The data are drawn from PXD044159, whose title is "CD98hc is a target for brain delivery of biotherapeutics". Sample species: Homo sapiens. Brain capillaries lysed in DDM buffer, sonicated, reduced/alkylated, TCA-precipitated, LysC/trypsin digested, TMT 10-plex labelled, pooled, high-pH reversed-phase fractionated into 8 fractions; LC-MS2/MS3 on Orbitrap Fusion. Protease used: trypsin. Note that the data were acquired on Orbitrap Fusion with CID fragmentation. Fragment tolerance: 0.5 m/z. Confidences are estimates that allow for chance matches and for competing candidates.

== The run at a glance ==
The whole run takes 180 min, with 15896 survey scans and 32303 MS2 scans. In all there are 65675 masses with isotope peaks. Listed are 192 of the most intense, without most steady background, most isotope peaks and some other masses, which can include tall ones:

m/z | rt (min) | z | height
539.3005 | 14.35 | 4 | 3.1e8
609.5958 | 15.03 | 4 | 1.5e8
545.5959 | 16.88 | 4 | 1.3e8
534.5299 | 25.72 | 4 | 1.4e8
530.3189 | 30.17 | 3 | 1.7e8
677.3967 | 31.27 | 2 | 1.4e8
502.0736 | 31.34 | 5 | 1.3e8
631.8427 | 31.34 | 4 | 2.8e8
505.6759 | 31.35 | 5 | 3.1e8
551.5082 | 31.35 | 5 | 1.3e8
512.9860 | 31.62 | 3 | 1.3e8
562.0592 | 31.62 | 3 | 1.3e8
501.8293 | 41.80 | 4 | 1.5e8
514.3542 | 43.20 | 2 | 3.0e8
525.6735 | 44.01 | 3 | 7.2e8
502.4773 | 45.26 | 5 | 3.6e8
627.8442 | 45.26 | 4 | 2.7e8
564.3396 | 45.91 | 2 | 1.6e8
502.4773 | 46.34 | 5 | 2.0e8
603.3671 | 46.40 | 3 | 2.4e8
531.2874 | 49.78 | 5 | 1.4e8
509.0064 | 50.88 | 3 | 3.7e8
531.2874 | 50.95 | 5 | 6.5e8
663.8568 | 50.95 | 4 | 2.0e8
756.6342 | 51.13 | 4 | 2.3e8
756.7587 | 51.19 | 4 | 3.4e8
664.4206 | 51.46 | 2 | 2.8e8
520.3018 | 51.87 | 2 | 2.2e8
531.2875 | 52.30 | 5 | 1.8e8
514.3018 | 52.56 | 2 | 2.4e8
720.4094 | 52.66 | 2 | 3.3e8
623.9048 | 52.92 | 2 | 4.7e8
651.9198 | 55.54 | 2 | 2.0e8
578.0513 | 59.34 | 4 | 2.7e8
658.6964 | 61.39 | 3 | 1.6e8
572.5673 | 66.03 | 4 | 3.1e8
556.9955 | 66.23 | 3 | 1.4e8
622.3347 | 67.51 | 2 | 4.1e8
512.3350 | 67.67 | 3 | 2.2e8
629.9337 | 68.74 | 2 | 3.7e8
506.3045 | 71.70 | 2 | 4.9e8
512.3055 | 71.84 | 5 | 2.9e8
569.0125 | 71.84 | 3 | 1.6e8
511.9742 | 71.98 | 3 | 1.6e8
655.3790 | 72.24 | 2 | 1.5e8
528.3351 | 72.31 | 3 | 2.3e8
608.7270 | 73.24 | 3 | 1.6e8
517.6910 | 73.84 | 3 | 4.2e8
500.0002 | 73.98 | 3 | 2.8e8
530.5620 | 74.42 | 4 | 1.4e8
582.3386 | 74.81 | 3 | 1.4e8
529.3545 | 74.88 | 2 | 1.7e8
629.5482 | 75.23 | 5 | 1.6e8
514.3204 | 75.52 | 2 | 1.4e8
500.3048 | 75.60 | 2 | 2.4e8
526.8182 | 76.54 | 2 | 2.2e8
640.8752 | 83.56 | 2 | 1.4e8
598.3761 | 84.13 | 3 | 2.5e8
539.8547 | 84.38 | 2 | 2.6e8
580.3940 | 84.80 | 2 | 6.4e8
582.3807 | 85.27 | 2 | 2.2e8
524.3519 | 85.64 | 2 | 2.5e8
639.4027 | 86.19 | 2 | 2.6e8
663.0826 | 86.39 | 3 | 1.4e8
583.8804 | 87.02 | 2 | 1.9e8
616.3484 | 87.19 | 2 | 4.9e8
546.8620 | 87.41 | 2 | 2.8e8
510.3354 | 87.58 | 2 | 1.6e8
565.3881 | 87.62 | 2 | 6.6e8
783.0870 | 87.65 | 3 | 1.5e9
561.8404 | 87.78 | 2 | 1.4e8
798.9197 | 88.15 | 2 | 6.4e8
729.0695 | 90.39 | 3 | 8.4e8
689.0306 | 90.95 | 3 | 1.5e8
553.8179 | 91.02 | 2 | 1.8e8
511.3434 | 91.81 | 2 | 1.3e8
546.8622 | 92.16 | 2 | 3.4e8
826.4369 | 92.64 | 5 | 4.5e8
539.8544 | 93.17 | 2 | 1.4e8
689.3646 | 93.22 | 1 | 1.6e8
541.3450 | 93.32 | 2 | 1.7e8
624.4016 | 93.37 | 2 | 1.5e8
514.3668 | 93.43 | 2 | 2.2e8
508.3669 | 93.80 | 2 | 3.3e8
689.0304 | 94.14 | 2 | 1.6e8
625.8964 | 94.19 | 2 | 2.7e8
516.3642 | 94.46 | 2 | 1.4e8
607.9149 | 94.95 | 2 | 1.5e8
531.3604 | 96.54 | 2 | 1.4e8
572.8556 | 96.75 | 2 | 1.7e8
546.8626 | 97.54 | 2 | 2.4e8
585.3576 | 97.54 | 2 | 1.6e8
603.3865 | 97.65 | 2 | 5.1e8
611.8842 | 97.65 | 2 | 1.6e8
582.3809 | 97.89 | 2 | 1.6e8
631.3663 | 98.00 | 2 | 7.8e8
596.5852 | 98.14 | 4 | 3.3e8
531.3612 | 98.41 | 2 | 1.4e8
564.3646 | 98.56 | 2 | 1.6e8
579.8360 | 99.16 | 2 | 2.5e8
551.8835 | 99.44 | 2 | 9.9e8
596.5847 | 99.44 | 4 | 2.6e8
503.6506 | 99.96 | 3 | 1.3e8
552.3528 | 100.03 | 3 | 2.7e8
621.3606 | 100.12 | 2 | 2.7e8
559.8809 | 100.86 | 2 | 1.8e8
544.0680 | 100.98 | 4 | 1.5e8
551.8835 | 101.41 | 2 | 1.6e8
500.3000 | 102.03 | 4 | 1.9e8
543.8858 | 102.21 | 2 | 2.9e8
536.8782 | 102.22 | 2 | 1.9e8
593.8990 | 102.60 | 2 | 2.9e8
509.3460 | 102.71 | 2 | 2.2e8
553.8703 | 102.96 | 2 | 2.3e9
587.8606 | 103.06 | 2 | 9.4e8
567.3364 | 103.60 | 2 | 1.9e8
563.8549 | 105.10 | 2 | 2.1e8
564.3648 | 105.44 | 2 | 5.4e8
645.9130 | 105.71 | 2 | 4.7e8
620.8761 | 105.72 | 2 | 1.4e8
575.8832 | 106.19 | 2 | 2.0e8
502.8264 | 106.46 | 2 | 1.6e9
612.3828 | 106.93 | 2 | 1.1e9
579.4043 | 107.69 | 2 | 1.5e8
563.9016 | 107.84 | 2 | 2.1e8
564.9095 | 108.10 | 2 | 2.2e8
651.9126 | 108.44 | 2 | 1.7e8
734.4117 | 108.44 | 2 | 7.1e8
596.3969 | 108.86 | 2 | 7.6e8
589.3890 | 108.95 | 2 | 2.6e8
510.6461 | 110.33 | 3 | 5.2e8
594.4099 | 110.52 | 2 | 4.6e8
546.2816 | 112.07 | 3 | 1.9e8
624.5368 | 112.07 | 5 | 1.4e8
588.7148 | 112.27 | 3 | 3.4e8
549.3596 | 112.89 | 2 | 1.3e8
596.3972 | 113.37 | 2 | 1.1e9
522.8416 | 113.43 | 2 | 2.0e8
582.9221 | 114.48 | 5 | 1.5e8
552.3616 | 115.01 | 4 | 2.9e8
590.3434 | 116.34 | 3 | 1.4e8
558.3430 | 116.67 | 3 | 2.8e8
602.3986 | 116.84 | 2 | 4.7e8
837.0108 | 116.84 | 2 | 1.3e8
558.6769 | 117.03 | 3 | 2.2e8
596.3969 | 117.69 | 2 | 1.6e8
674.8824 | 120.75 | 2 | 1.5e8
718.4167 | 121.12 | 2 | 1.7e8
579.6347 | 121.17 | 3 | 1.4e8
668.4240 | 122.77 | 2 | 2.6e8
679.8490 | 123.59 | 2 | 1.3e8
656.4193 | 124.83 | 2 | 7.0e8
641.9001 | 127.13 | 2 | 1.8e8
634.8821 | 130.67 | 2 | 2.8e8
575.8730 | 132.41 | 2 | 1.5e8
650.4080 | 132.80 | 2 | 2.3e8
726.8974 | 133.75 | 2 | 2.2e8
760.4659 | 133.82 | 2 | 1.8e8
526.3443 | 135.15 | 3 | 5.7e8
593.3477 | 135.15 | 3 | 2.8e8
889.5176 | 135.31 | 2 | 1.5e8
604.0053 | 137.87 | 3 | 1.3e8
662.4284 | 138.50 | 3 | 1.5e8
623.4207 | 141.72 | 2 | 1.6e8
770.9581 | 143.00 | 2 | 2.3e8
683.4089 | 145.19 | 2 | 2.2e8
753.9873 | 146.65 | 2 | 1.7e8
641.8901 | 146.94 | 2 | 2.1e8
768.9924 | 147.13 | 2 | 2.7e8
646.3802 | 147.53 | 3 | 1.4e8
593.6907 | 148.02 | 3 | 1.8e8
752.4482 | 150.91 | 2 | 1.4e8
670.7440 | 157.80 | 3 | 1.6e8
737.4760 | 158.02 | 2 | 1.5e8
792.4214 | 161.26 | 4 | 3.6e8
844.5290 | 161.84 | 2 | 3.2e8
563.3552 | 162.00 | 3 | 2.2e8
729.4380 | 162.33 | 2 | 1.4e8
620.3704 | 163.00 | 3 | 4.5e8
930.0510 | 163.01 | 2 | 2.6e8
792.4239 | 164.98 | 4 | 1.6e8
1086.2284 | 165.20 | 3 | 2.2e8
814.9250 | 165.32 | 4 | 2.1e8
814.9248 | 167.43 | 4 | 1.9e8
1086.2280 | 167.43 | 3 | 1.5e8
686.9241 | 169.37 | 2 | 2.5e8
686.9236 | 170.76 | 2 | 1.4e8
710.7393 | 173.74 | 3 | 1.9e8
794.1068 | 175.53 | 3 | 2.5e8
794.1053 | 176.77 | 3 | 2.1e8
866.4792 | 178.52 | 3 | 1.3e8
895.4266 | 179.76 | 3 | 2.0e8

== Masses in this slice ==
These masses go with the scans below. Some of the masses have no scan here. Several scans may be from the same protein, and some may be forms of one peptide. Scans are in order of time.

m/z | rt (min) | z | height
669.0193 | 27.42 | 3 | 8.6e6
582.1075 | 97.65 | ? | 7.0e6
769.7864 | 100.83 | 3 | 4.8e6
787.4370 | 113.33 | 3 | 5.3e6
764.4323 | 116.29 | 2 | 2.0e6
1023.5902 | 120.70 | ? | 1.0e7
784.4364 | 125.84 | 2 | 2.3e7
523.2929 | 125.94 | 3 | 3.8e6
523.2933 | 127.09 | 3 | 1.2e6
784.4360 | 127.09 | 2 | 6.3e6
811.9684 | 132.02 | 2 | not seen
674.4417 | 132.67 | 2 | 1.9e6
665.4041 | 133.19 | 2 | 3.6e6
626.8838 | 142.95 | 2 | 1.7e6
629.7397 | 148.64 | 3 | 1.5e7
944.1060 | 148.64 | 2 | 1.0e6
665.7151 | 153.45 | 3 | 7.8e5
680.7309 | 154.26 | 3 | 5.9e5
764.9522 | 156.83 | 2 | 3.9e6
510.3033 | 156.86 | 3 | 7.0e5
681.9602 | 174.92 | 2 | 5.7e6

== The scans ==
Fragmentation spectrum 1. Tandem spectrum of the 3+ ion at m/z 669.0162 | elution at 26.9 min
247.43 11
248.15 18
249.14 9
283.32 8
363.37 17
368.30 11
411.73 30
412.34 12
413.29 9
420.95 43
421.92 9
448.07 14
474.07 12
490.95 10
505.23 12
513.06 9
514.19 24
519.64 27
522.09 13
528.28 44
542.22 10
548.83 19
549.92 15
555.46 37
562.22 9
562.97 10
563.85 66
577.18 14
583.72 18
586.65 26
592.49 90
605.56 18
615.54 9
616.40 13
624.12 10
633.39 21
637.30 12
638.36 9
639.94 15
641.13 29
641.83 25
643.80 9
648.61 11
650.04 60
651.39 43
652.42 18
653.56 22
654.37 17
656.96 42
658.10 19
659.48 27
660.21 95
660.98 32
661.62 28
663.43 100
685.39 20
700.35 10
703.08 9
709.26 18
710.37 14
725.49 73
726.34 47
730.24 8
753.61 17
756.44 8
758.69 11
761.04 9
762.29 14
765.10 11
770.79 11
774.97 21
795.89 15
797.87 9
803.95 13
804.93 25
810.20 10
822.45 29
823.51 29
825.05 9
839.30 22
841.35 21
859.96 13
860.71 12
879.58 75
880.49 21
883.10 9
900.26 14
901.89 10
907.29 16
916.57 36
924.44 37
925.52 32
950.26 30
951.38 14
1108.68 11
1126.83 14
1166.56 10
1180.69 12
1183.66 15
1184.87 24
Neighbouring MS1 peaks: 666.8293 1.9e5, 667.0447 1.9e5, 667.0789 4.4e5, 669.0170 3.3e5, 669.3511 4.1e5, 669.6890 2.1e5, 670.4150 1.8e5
Match: (tmt)-RGPNGEAGSAGPP(ox)GPP(ox)GLR (prob. 0.60)
Fragment ions: 555.46 [y5] | 725.49 [y7] | 879.58 [y9] | 420.95 [b6(2+)] | 528.28 [b9(2+)] | 563.85 [b10(2+)] | 1183.66 [b11] | 592.49 [b11(2+)] | 641.13 [b12(2+)] | 519.64 [y11(2+) or b9-18(2+)] | 663.43 [prec-18(3+)] | 880.49 [y9 isotope]

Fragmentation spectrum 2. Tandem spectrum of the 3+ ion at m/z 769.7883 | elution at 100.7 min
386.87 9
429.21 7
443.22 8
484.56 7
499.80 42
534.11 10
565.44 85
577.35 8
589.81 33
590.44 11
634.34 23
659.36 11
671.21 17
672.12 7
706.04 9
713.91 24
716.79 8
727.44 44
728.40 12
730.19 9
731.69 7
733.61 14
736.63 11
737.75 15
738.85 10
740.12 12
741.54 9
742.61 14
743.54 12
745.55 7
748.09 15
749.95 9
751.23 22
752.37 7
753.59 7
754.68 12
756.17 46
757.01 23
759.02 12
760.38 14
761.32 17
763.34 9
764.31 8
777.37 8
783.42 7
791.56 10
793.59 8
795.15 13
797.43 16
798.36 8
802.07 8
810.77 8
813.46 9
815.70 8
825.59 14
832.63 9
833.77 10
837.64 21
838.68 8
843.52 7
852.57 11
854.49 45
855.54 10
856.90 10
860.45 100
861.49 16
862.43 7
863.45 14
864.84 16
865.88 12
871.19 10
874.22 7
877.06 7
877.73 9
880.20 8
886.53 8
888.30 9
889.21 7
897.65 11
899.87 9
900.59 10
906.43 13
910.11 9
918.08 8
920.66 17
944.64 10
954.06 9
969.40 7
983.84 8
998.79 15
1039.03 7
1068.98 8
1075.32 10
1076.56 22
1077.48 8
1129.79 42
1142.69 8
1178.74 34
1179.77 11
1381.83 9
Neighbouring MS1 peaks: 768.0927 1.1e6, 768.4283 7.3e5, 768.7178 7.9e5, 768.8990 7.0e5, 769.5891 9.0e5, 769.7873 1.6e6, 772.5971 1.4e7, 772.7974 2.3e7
Match: (tmt)-K(tmt)GQILMPNIGYGSNK(tmt) (prob. 0.99)
Fragment ions: 577.35 [y3] | 634.34 [y4] | 797.43 [y5] | 854.49 [y6] | 484.56 [y7(2+)] | 1178.74 [y9] | 589.81 [y9(2+)] | 832.63 [y13(2+)] | 386.87 [b3(2+)] | 998.79 [b5] | 499.80 [b5(2+)] | 1129.79 [b6] | 565.44 [b6(2+)] | 671.21 [b8(2+)] | 727.44 [b9(2+)] | 756.17 [b10(2+)] | 837.64 [b11(2+)] | 798.36 [y5 isotope] | 855.54 [y6 isotope] | 1179.77 [y9 isotope]

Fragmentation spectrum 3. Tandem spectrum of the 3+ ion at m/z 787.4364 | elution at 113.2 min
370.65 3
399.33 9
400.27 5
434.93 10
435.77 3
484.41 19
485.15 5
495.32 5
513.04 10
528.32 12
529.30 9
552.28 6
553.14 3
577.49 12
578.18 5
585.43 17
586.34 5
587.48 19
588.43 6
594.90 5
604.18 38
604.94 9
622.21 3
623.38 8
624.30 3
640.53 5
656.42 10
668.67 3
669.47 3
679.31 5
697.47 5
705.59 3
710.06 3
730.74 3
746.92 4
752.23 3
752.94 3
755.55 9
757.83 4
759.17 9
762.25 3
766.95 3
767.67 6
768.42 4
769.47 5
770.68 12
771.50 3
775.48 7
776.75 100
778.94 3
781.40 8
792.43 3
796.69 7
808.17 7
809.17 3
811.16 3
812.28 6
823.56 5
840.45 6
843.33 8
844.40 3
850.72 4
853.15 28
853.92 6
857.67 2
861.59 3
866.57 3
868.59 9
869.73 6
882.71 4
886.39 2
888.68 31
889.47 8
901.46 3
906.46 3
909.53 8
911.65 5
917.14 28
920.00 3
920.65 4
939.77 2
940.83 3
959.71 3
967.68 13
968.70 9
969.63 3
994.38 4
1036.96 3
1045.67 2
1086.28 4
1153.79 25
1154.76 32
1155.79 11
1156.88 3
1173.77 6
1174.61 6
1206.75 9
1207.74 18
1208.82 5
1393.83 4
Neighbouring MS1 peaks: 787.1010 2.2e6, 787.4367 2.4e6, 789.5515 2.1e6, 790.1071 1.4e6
Match: (tmt)-GLP(ox)GVAGAVGEP(ox)GPLGIAGP(ox)P(ox)GAR (prob. 0.20); else (tmt)-GLP(ox)GVAGAVGEP(ox)GP(ox)LGIAGPP(ox)GAR (prob. 0.15)
The doubt is over which residue is modified.
Fragment ions (best match): 770.68 [y8] | 1207.74 [y13] | 604.18 [y13(2+)] | 1393.83 [y15] | 697.47 [y15(2+)] | 811.16 [y18(2+)] | 868.59 [b8] | 434.93 [b8(2+)] | 967.68 [b9] | 484.41 [b9(2+)] | 1153.79 [b11] | 577.49 [b11(2+)] | 399.33 [y4-17 or b7(2+)] | 771.50 [y8 isotope] | 869.73 [b8 isotope] | 968.70 [b9 isotope] | 1208.82 [y13 isotope]

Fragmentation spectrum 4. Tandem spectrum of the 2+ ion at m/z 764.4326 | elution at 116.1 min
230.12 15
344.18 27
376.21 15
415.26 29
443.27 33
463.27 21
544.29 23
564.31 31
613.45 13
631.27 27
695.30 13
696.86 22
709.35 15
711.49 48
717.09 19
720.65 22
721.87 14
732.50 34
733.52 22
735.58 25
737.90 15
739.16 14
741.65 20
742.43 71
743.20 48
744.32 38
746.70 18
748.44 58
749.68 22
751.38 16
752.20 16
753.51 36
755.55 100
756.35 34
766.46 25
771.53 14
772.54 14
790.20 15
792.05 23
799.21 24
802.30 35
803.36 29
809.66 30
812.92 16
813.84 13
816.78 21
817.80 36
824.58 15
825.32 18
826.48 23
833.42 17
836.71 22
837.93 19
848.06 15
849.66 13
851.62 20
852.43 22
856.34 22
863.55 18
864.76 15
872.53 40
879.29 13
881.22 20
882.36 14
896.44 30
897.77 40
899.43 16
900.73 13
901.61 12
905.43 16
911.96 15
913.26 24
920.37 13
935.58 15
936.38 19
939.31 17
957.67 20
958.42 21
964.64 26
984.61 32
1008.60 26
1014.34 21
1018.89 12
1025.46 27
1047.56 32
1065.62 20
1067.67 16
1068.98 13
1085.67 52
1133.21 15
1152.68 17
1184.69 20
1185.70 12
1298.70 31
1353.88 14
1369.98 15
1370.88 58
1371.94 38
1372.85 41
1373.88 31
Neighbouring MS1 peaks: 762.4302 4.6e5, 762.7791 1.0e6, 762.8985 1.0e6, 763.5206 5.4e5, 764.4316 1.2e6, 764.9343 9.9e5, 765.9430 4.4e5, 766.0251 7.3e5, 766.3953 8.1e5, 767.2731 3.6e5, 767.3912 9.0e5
Match: (tmt)-NVTSWFTSK(tmt) (prob. 0.99)
Fragment ions: 376.21 [y1] | 463.27 [y2] | 564.31 [y3] | 711.49 [y4] | 897.77 [y5] | 984.61 [y6] | 1085.67 [y7] | 1184.69 [y8] | 344.18 [b1] | 443.27 [b2] | 544.29 [b3] | 631.27 [b4] | 964.64 [b6] | 1065.62 [b7] | 1152.68 [b8] | 1067.67 [y7-18] | 613.45 [b4-18] | 1047.56 [b7-18] | 415.26 [a2] | 755.55 [prec-18(2+)] | 1185.70 [y8 isotope]

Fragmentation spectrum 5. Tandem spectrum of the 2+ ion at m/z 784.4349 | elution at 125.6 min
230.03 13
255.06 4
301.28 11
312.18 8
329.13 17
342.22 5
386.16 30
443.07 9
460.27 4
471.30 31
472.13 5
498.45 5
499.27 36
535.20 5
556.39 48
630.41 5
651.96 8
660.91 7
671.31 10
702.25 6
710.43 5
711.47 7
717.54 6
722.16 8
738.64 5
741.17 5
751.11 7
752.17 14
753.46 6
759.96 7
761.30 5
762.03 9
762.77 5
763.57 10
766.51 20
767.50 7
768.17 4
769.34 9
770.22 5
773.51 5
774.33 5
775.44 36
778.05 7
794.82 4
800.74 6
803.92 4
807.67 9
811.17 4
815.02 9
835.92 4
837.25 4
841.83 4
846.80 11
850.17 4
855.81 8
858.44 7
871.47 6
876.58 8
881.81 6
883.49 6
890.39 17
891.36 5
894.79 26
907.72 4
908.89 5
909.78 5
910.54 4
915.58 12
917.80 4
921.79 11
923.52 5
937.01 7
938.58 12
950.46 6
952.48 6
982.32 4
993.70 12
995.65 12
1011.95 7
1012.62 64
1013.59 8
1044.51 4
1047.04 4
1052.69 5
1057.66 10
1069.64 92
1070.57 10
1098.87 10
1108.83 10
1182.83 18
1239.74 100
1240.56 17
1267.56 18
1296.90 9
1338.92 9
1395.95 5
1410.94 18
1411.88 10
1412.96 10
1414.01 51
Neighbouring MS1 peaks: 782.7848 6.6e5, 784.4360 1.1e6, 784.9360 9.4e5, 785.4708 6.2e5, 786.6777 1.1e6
Match: (tmt)-VGLGPGPMGLMGPR (prob. 0.99)
Fragment ions: 460.27 [y4] | 630.41 [y6] | 761.30 [y7] | 858.44 [y8] | 915.58 [y9] | 1012.62 [y10] | 1069.64 [y11] | 1182.83 [y12] | 1239.74 [y13] | 386.16 [b2] | 499.27 [b3] | 556.39 [b4] | 710.43 [b6] | 807.67 [b7] | 938.58 [b8] | 995.65 [b9] | 1108.83 [b10] | 1296.90 [b12] | 312.18 [y3-17] | 301.28 [a1] | 471.30 [a3] | 329.13 [y3 or b1] | 775.44 [prec-18(2+)] | 1013.59 [y10 isotope] | 1070.57 [y11 isotope] | 1240.56 [y13 isotope]

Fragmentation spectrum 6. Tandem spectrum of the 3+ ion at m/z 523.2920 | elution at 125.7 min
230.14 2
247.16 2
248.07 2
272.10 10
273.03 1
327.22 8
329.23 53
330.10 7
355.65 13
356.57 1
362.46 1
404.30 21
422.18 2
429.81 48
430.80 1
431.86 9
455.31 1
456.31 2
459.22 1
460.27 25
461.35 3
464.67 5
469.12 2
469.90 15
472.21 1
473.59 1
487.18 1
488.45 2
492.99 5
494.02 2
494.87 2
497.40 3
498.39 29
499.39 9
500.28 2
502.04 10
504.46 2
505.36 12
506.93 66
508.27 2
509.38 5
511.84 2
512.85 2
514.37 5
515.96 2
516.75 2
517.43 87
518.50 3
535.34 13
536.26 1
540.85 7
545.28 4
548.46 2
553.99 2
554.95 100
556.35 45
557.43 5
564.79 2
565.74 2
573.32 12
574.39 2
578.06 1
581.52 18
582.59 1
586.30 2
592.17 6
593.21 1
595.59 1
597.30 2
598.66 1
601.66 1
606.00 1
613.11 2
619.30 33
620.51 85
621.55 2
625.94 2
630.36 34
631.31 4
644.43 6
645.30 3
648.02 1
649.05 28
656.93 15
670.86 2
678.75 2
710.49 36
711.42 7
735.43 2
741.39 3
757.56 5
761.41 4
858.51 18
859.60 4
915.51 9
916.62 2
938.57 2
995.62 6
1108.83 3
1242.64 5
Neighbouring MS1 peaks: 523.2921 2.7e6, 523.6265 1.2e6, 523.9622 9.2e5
The same neutral mass as scan 5, in a different charge state and at about the same time. The peaks in common include scan 5's b6, b8, b9, y4, y6, y7, y8 and y9.
Match: (tmt)-VGLGPGPMGLMGPR (prob. 0.99)
Fragment ions: 272.10 [y2] | 460.27 [y4] | 573.32 [y5] | 630.36 [y6] | 761.41 [y7] | 858.51 [y8] | 429.81 [y8(2+)] | 915.51 [y9] | 506.93 [y10(2+)] | 535.34 [y11(2+)] | 556.35 [b4] | 710.49 [b6] | 355.65 [b6(2+)] | 404.30 [b7(2+)] | 938.57 [b8] | 469.90 [b8(2+)] | 995.62 [b9] | 498.39 [b9(2+)] | 554.95 [b10(2+)] | 649.05 [b12(2+)] | 329.23 [y3 or b1] | 620.51 [y13(2+) or b11(2+)] | 517.43 [prec-18(3+)] | 461.35 [y4 isotope] | 557.43 [b4 isotope] | 574.39 [y5 isotope] | 631.31 [y6 isotope] | 711.42 [b6 isotope] | 859.60 [y8 isotope] | 916.62 [y9 isotope]

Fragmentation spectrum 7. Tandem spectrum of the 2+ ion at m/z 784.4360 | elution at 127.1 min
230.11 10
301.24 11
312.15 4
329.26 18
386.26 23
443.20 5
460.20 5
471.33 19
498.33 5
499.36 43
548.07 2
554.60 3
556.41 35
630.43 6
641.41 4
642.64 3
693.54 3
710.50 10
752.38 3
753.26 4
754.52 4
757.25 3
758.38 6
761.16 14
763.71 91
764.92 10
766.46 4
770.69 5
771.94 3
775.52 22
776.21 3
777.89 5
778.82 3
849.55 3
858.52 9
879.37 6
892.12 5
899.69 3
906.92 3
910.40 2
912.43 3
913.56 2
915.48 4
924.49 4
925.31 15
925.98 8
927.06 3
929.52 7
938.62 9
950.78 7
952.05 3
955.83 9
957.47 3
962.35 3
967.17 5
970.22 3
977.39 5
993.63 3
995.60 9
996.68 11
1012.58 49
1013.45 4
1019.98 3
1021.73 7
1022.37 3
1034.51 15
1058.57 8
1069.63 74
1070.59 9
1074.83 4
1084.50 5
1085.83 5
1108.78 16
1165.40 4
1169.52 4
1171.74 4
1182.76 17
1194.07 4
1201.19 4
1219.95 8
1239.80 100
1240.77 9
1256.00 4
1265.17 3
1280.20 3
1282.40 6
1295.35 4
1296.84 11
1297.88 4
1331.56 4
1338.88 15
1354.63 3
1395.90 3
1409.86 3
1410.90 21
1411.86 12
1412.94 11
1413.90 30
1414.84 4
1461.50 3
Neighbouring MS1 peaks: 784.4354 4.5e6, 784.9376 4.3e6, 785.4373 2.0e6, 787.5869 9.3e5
The same precursor as scan 5, but 2 min later. Shared peaks include scan 5's y4, y6, y7, y8, y9, y10, y11 and y12.
Match: (tmt)-VGLGPGPMGLMGPR (prob. 0.99)
Fragment ions: 460.20 [y4] | 630.43 [y6] | 761.16 [y7] | 858.52 [y8] | 915.48 [y9] | 1012.58 [y10] | 1069.63 [y11] | 1182.76 [y12] | 386.26 [b2] | 499.36 [b3] | 556.41 [b4] | 710.50 [b6] | 938.62 [b8] | 995.60 [b9] | 1108.78 [b10] | 1296.84 [b12] | 312.15 [y3-17] | 443.20 [y4-17] | 301.24 [a1] | 471.33 [a3] | 329.26 [y3 or b1] | 1239.80 [y13 or b11] | 775.52 [prec-18(2+)] | 1013.45 [y10 isotope] | 1070.59 [y11 isotope] | 1297.88 [b12 isotope]

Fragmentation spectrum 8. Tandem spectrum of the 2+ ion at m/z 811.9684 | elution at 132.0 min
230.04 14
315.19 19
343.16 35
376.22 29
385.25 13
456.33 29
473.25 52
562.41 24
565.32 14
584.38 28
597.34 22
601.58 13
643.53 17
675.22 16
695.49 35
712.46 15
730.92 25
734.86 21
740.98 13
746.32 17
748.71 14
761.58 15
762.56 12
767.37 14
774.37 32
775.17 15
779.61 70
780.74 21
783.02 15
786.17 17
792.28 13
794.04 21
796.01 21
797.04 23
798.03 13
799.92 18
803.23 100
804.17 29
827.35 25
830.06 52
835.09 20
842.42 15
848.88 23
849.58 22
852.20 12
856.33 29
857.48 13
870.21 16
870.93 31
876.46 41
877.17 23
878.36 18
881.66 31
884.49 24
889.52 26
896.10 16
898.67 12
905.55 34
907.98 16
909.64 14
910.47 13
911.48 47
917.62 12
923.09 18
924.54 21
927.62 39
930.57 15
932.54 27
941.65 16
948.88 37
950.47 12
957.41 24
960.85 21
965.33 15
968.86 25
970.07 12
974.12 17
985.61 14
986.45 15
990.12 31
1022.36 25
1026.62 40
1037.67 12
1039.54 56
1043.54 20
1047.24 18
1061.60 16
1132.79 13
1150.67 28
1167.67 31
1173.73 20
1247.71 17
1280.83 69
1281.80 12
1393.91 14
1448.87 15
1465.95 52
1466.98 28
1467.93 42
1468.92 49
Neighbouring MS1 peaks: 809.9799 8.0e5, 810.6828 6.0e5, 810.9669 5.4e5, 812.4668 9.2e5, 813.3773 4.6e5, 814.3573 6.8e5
Match: (tmt)-LLQQGSAVFQFR (prob. 0.99)
Fragment ions: 597.34 [y4] | 767.37 [y6] | 911.48 [y8] | 1039.54 [y9] | 1167.67 [y10] | 1280.83 [y11] | 343.16 [b1] | 456.33 [b2] | 584.38 [b3] | 712.46 [b4] | 856.33 [b6] | 927.62 [b7] | 1026.62 [b8] | 1173.73 [b9] | 1448.87 [b11] | 695.49 [b4-17] | 909.64 [b7-18] | 315.19 [a1] | 803.23 [prec-18(2+)] | 857.48 [b6 isotope] | 1281.80 [y11 isotope]

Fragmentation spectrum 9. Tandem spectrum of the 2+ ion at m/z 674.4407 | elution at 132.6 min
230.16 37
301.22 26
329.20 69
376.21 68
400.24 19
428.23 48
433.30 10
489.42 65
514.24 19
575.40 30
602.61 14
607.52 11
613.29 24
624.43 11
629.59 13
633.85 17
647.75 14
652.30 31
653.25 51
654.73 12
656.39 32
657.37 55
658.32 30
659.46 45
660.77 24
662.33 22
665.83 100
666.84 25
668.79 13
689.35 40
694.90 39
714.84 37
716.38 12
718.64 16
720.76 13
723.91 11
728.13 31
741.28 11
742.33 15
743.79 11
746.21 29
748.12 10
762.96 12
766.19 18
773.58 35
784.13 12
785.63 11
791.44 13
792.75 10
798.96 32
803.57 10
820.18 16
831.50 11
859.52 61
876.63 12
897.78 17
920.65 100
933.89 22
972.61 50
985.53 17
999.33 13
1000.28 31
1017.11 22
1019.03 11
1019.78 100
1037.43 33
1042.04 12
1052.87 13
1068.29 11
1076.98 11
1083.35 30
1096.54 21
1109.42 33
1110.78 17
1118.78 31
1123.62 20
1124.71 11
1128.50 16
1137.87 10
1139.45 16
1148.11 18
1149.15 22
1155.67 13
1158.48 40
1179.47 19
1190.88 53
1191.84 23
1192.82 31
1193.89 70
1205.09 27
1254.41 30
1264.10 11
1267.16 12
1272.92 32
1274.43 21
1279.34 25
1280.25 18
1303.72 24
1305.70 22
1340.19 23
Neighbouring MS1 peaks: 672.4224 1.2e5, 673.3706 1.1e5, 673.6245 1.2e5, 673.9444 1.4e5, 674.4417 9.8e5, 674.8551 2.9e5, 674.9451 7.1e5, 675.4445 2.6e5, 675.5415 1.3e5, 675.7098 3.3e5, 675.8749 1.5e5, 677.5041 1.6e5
Match: (tmt)-VVFNGLLK(tmt) (prob. 0.99)
Fragment ions: 376.21 [y1] | 489.42 [y2] | 602.61 [y3] | 659.46 [y4] | 773.58 [y5] | 920.65 [y6] | 1019.78 [y7] | 329.20 [b1] | 428.23 [b2] | 575.40 [b3] | 689.35 [b4] | 859.52 [b6] | 972.61 [b7] | 301.22 [a1] | 400.24 [a2] | 665.83 [prec-18(2+)]

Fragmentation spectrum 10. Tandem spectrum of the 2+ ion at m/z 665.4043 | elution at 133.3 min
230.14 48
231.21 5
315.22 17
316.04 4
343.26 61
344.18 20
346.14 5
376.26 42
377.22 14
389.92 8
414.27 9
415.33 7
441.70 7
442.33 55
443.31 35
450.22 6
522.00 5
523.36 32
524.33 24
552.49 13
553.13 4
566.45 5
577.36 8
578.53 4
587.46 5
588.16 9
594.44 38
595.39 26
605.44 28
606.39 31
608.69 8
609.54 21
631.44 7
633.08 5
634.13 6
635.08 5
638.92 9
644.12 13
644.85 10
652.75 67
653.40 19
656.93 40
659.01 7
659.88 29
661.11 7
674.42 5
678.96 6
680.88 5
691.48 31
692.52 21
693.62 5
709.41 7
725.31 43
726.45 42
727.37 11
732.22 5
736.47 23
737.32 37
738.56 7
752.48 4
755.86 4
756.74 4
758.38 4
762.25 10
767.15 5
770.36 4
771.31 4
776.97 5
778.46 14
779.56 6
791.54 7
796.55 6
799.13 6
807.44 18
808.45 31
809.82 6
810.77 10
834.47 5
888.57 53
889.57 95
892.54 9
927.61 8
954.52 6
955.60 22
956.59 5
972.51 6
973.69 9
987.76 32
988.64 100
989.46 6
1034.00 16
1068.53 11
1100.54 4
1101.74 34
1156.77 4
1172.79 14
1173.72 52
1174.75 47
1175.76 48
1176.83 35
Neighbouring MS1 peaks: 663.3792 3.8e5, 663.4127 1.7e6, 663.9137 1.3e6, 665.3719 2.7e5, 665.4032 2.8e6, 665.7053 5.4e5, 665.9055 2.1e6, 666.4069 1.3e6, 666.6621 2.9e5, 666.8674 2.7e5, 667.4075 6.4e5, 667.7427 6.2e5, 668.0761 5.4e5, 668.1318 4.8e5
Match: (tmt)-LVYMAFK(tmt) (prob. 0.99)
Fragment ions: 376.26 [y1] | 523.36 [y2] | 594.44 [y3] | 725.31 [y4] | 888.57 [y5] | 987.76 [y6] | 343.26 [b1] | 442.33 [b2] | 605.44 [b3] | 736.47 [b4] | 807.44 [b5] | 954.52 [b6] | 587.46 [b3-18] | 315.22 [a1] | 414.27 [a2] | 577.36 [a3 or y3-17] | 377.22 [y1 isotope]

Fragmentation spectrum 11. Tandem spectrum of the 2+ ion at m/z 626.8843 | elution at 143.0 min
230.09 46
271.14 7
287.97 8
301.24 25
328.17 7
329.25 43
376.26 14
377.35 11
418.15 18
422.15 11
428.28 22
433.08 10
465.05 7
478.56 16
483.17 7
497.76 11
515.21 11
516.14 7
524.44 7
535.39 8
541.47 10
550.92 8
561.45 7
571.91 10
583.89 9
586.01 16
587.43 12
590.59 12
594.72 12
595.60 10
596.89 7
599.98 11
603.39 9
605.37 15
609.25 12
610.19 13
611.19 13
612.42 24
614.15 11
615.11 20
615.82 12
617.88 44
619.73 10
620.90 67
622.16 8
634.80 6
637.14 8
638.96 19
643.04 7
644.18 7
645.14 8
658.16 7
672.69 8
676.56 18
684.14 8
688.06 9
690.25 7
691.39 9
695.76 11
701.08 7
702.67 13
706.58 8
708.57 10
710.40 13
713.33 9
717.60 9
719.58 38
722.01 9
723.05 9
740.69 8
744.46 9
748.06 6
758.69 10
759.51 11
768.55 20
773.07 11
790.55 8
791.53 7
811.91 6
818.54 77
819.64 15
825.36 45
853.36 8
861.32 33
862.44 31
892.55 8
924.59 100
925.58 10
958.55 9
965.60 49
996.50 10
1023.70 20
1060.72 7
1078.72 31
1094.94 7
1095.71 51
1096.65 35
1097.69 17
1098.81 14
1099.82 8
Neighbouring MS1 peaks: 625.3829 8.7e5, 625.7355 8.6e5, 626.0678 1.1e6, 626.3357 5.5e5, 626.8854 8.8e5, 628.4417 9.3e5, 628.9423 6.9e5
Match: (tmt)-VVSGFVFLR (prob. 0.99)
Fragment ions: 825.36 [y7] | 924.59 [y8] | 329.25 [b1] | 428.28 [b2] | 719.58 [b5] | 818.54 [b6] | 965.60 [b7] | 1078.72 [b8] | 271.14 [y2-17] | 1060.72 [b8-18] | 301.24 [a1] | 790.55 [a6] | 617.88 [prec-18(2+)] | 819.64 [b6 isotope] | 925.58 [y8 isotope]

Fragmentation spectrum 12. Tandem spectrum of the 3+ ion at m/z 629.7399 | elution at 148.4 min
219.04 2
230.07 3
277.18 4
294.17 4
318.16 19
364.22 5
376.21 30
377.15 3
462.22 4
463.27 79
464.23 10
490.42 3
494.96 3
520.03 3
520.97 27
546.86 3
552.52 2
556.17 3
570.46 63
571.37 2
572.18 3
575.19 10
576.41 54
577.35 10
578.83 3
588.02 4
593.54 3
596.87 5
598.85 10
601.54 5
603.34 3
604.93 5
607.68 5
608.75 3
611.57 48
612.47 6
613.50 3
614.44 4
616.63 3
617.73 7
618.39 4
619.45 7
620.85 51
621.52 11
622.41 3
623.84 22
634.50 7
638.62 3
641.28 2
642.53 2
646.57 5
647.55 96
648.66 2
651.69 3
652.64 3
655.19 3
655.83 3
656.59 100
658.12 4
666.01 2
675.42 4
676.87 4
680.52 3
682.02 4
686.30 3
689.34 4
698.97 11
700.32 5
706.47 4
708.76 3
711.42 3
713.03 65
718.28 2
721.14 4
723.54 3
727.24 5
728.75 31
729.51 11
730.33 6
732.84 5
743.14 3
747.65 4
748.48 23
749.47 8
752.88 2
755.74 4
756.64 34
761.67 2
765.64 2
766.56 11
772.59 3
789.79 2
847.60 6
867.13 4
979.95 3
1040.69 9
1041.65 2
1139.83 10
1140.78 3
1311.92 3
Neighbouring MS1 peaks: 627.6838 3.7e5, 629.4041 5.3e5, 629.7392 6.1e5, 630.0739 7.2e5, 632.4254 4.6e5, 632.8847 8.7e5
Match: (tmt)-IRVESLLVTAISK(tmt) (prob. 0.99)
Fragment ions: 376.21 [y1] | 463.27 [y2] | 576.41 [y3] | 647.55 [y4] | 748.48 [y5] | 847.60 [y6] | 1040.69 [b7] | 520.97 [b7(2+)] | 1139.83 [b8] | 620.85 [b9(2+)] | 1311.92 [b10] | 656.59 [b10(2+)] | 713.03 [b11(2+)] | 756.64 [b12(2+)] | 570.46 [a3 or b8(2+)] | 623.84 [prec-18(3+)] | 377.15 [y1 isotope] | 577.35 [y3 isotope] | 648.66 [y4 isotope] | 749.47 [y5 isotope] | 1041.65 [b7 isotope] | 1140.78 [b8 isotope]

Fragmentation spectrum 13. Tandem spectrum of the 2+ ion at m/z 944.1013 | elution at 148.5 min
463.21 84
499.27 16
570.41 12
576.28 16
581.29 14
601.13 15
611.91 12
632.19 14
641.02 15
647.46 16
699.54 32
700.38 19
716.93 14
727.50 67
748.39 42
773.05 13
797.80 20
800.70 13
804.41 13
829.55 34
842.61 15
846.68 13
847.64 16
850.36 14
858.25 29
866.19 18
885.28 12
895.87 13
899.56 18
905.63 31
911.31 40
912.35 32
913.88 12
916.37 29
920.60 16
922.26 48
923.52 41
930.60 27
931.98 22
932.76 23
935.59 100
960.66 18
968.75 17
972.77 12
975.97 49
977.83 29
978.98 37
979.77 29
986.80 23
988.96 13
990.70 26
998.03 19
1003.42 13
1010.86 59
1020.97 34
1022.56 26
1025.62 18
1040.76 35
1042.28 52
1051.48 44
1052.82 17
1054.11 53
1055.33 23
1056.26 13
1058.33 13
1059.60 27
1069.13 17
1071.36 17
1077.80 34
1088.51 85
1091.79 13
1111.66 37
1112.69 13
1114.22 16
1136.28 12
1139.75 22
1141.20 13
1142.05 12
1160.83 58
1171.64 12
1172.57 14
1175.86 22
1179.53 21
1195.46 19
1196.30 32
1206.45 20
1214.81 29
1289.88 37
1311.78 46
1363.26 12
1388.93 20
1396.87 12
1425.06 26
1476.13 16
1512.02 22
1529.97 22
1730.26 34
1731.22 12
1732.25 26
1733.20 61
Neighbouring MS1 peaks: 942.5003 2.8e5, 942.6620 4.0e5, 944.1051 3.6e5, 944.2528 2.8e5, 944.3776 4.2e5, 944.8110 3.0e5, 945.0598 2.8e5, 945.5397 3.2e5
Same neutral mass as scan 12, at another charge and at about the same time. Shared peaks include that scan's b7, b8, b10, y2, y3, y4, y5 and y6.
Match: (tmt)-IRVESLLVTAISK(tmt) (prob. 0.99)
Fragment ions: 463.21 [y2] | 576.28 [y3] | 647.46 [y4] | 748.39 [y5] | 847.64 [y6] | 960.66 [y7] | 1160.83 [y9] | 1289.88 [y10] | 1388.93 [y11] | 773.05 [y12(2+)] | 499.27 [b2] | 727.50 [b4] | 1040.76 [b7] | 1139.75 [b8] | 1311.78 [b10] | 1425.06 [b11] | 1512.02 [b12] | 570.41 [a3] | 699.54 [a4] | 581.29 [b3-17 or y9(2+)]

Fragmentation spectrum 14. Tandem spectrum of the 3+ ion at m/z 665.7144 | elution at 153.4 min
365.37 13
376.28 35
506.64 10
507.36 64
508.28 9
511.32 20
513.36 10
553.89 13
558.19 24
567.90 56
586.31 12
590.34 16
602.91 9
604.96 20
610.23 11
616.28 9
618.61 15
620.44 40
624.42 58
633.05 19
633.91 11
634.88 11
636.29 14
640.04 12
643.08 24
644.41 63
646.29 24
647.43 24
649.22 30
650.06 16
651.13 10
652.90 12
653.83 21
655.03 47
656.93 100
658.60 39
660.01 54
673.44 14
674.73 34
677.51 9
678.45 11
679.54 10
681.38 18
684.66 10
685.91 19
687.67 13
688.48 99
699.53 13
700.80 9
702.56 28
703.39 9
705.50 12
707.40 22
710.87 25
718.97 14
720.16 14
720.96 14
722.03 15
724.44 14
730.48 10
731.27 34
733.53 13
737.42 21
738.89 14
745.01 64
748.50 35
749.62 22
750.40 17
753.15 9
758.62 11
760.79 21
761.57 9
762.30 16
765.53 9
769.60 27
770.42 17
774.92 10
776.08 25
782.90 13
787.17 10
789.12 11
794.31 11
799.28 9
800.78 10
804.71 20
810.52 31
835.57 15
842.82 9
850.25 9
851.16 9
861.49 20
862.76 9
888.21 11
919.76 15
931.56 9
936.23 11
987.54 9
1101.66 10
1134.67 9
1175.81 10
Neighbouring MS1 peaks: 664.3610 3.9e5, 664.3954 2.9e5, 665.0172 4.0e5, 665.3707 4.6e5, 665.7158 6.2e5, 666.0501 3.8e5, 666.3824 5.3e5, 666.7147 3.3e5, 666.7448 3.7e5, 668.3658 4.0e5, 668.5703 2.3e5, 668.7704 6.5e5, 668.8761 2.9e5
Match: (tmt)-REAFC(cam)QLLQLMK(tmt) (prob. 0.99)
Fragment ions: 376.28 [y1] | 507.36 [y2] | 620.44 [y3] | 748.50 [y4] | 861.49 [y5] | 586.31 [b3] | 733.53 [b4] | 511.32 [b6(2+)] | 1134.67 [b7] | 567.90 [b7(2+)] | 624.42 [b8(2+)] | 688.48 [b9(2+)] | 745.01 [b10(2+)] | 810.52 [b11(2+)] | 705.50 [y9(2+) or a4] | 660.01 [prec-18(3+)] | 508.28 [y2 isotope]

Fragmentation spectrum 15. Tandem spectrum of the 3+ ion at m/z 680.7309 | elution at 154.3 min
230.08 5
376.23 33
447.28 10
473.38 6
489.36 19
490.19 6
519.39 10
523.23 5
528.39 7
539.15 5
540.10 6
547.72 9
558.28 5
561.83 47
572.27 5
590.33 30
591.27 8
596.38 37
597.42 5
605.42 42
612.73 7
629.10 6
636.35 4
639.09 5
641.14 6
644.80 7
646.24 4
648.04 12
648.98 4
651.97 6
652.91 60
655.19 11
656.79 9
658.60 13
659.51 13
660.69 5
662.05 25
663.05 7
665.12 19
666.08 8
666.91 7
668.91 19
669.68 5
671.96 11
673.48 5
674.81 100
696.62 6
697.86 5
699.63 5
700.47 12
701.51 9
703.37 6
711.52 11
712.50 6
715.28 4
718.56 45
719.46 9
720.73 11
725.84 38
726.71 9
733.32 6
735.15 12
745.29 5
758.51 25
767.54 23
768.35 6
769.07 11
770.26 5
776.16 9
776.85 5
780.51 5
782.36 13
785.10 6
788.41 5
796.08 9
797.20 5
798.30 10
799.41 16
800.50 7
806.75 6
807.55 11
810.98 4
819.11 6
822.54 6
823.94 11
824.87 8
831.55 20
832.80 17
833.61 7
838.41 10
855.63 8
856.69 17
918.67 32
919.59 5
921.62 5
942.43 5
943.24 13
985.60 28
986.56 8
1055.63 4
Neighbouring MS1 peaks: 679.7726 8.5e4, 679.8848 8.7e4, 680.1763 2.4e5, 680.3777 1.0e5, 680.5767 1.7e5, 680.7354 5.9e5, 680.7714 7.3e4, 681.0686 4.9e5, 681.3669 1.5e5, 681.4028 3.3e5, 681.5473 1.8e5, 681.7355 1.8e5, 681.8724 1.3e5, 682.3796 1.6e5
Match: (tmt)-VWGQVWHSIQTLK(tmt) (prob. 0.99)
Fragment ions: 376.23 [y1] | 489.36 [y2] | 590.33 [y3] | 718.56 [y4] | 831.55 [y5] | 918.67 [y6] | 1055.63 [y7] | 528.39 [y7(2+)] | 735.15 [y10(2+)] | 856.69 [y12(2+)] | 799.41 [b5] | 985.60 [b6] | 561.83 [b7(2+)] | 605.42 [b8(2+)] | 725.84 [b10(2+)] | 782.36 [b5-17] | 596.38 [b8-18(2+)] | 652.91 [b9-18(2+)] | 767.54 [b11-18(2+)] | 823.94 [b12-18(2+)] | 662.05 [b9(2+) or y9-18(2+)] | 700.47 [b4 or y4-18] | 674.81 [prec-18(3+)] | 490.19 [y2 isotope] | 591.27 [y3 isotope] | 719.46 [y4 isotope] | 800.50 [b5 isotope] | 919.59 [y6 isotope] | 986.56 [b6 isotope]

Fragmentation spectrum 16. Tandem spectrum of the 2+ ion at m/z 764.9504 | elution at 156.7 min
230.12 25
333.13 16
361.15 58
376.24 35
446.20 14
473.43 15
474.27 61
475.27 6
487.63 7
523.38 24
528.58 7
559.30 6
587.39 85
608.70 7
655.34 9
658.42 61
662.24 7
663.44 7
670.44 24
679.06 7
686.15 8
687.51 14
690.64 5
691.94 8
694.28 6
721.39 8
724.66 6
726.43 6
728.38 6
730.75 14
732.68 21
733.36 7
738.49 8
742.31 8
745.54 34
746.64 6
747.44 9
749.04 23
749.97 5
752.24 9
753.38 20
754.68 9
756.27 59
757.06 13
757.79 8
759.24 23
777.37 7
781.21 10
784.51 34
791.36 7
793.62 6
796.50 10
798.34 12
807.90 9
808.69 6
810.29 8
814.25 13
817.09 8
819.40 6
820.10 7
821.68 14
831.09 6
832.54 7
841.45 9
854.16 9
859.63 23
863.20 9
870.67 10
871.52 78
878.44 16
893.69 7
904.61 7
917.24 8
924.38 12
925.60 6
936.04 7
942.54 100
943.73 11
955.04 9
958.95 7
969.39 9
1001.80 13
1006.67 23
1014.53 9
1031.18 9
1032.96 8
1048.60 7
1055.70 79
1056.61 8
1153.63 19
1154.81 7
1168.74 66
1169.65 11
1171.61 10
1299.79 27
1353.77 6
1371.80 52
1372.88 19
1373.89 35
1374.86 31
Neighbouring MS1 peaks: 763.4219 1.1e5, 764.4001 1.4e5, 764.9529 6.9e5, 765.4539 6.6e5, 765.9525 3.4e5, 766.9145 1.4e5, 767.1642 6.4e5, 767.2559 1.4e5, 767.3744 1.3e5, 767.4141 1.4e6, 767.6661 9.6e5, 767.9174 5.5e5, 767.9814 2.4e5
Match: (tmt)-MILASNFFK(tmt) (prob. 0.99)
Fragment ions: 376.24 [y1] | 523.38 [y2] | 670.44 [y3] | 784.51 [y4] | 871.52 [y5] | 942.54 [y6] | 1055.70 [y7] | 1168.74 [y8] | 361.15 [b1] | 474.27 [b2] | 587.39 [b3] | 658.42 [b4] | 745.54 [b5] | 859.63 [b6] | 1006.67 [b7] | 1153.63 [b8] | 841.45 [b6-18] | 333.13 [a1] | 446.20 [a2] | 756.27 [prec-18(2+)] | 475.27 [b2 isotope] | 746.64 [b5 isotope] | 943.73 [y6 isotope] | 1056.61 [y7 isotope] | 1154.81 [b8 isotope] | 1169.65 [y8 isotope]

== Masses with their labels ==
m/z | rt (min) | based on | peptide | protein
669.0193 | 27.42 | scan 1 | (tmt)-RGPNGEAGSAGPP(ox)GPP(ox)GLR (uncertain) | COL1A2, if the peptide is right
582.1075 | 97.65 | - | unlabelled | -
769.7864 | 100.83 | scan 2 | (tmt)-K(tmt)GQILMPNIGYGSNK(tmt) | RPL32
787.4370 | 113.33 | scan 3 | (tmt)-GLP(ox)GVAGAVGEP(ox)GPLGIAGP(ox)P(ox)GAR (only a guess) | COL1A2, if the peptide is right
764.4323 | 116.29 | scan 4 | (tmt)-NVTSWFTSK(tmt) | INPPL1
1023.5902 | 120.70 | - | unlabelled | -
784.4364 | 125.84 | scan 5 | (tmt)-VGLGPGPMGLMGPR | COL1A2
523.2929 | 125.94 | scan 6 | (tmt)-VGLGPGPMGLMGPR | COL1A2
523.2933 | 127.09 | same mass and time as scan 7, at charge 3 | (tmt)-VGLGPGPMGLMGPR | COL1A2
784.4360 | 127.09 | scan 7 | (tmt)-VGLGPGPMGLMGPR | COL1A2
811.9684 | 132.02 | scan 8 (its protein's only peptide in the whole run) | (tmt)-LLQQGSAVFQFR | DOLK (rests on one peptide)
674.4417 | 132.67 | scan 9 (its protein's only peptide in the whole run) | (tmt)-VVFNGLLK(tmt) | PRKCE (rests on one peptide)
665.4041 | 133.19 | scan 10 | (tmt)-LVYMAFK(tmt) | DPYSL2
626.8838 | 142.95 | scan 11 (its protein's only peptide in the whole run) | (tmt)-VVSGFVFLR | RASA1 (rests on one peptide)
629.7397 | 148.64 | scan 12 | (tmt)-IRVESLLVTAISK(tmt) | DHX15
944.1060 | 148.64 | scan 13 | (tmt)-IRVESLLVTAISK(tmt) | DHX15
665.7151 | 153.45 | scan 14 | (tmt)-REAFC(cam)QLLQLMK(tmt) | INPPL1
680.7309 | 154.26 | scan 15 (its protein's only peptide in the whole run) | (tmt)-VWGQVWHSIQTLK(tmt) | IKBKB (rests on one peptide)
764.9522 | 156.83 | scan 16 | (tmt)-MILASNFFK(tmt) | ALDH1L1
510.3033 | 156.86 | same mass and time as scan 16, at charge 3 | (tmt)-MILASNFFK(tmt) | ALDH1L1
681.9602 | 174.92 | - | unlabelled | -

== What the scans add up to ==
- Scans 4 and 14: 2 peptides of Phosphatidylinositol 3,4,5-trisphosphate 5-phosphatase 2 (INPPL1, O15357). These scans cover residues 401-412 and 441-449 of its 1258 residues.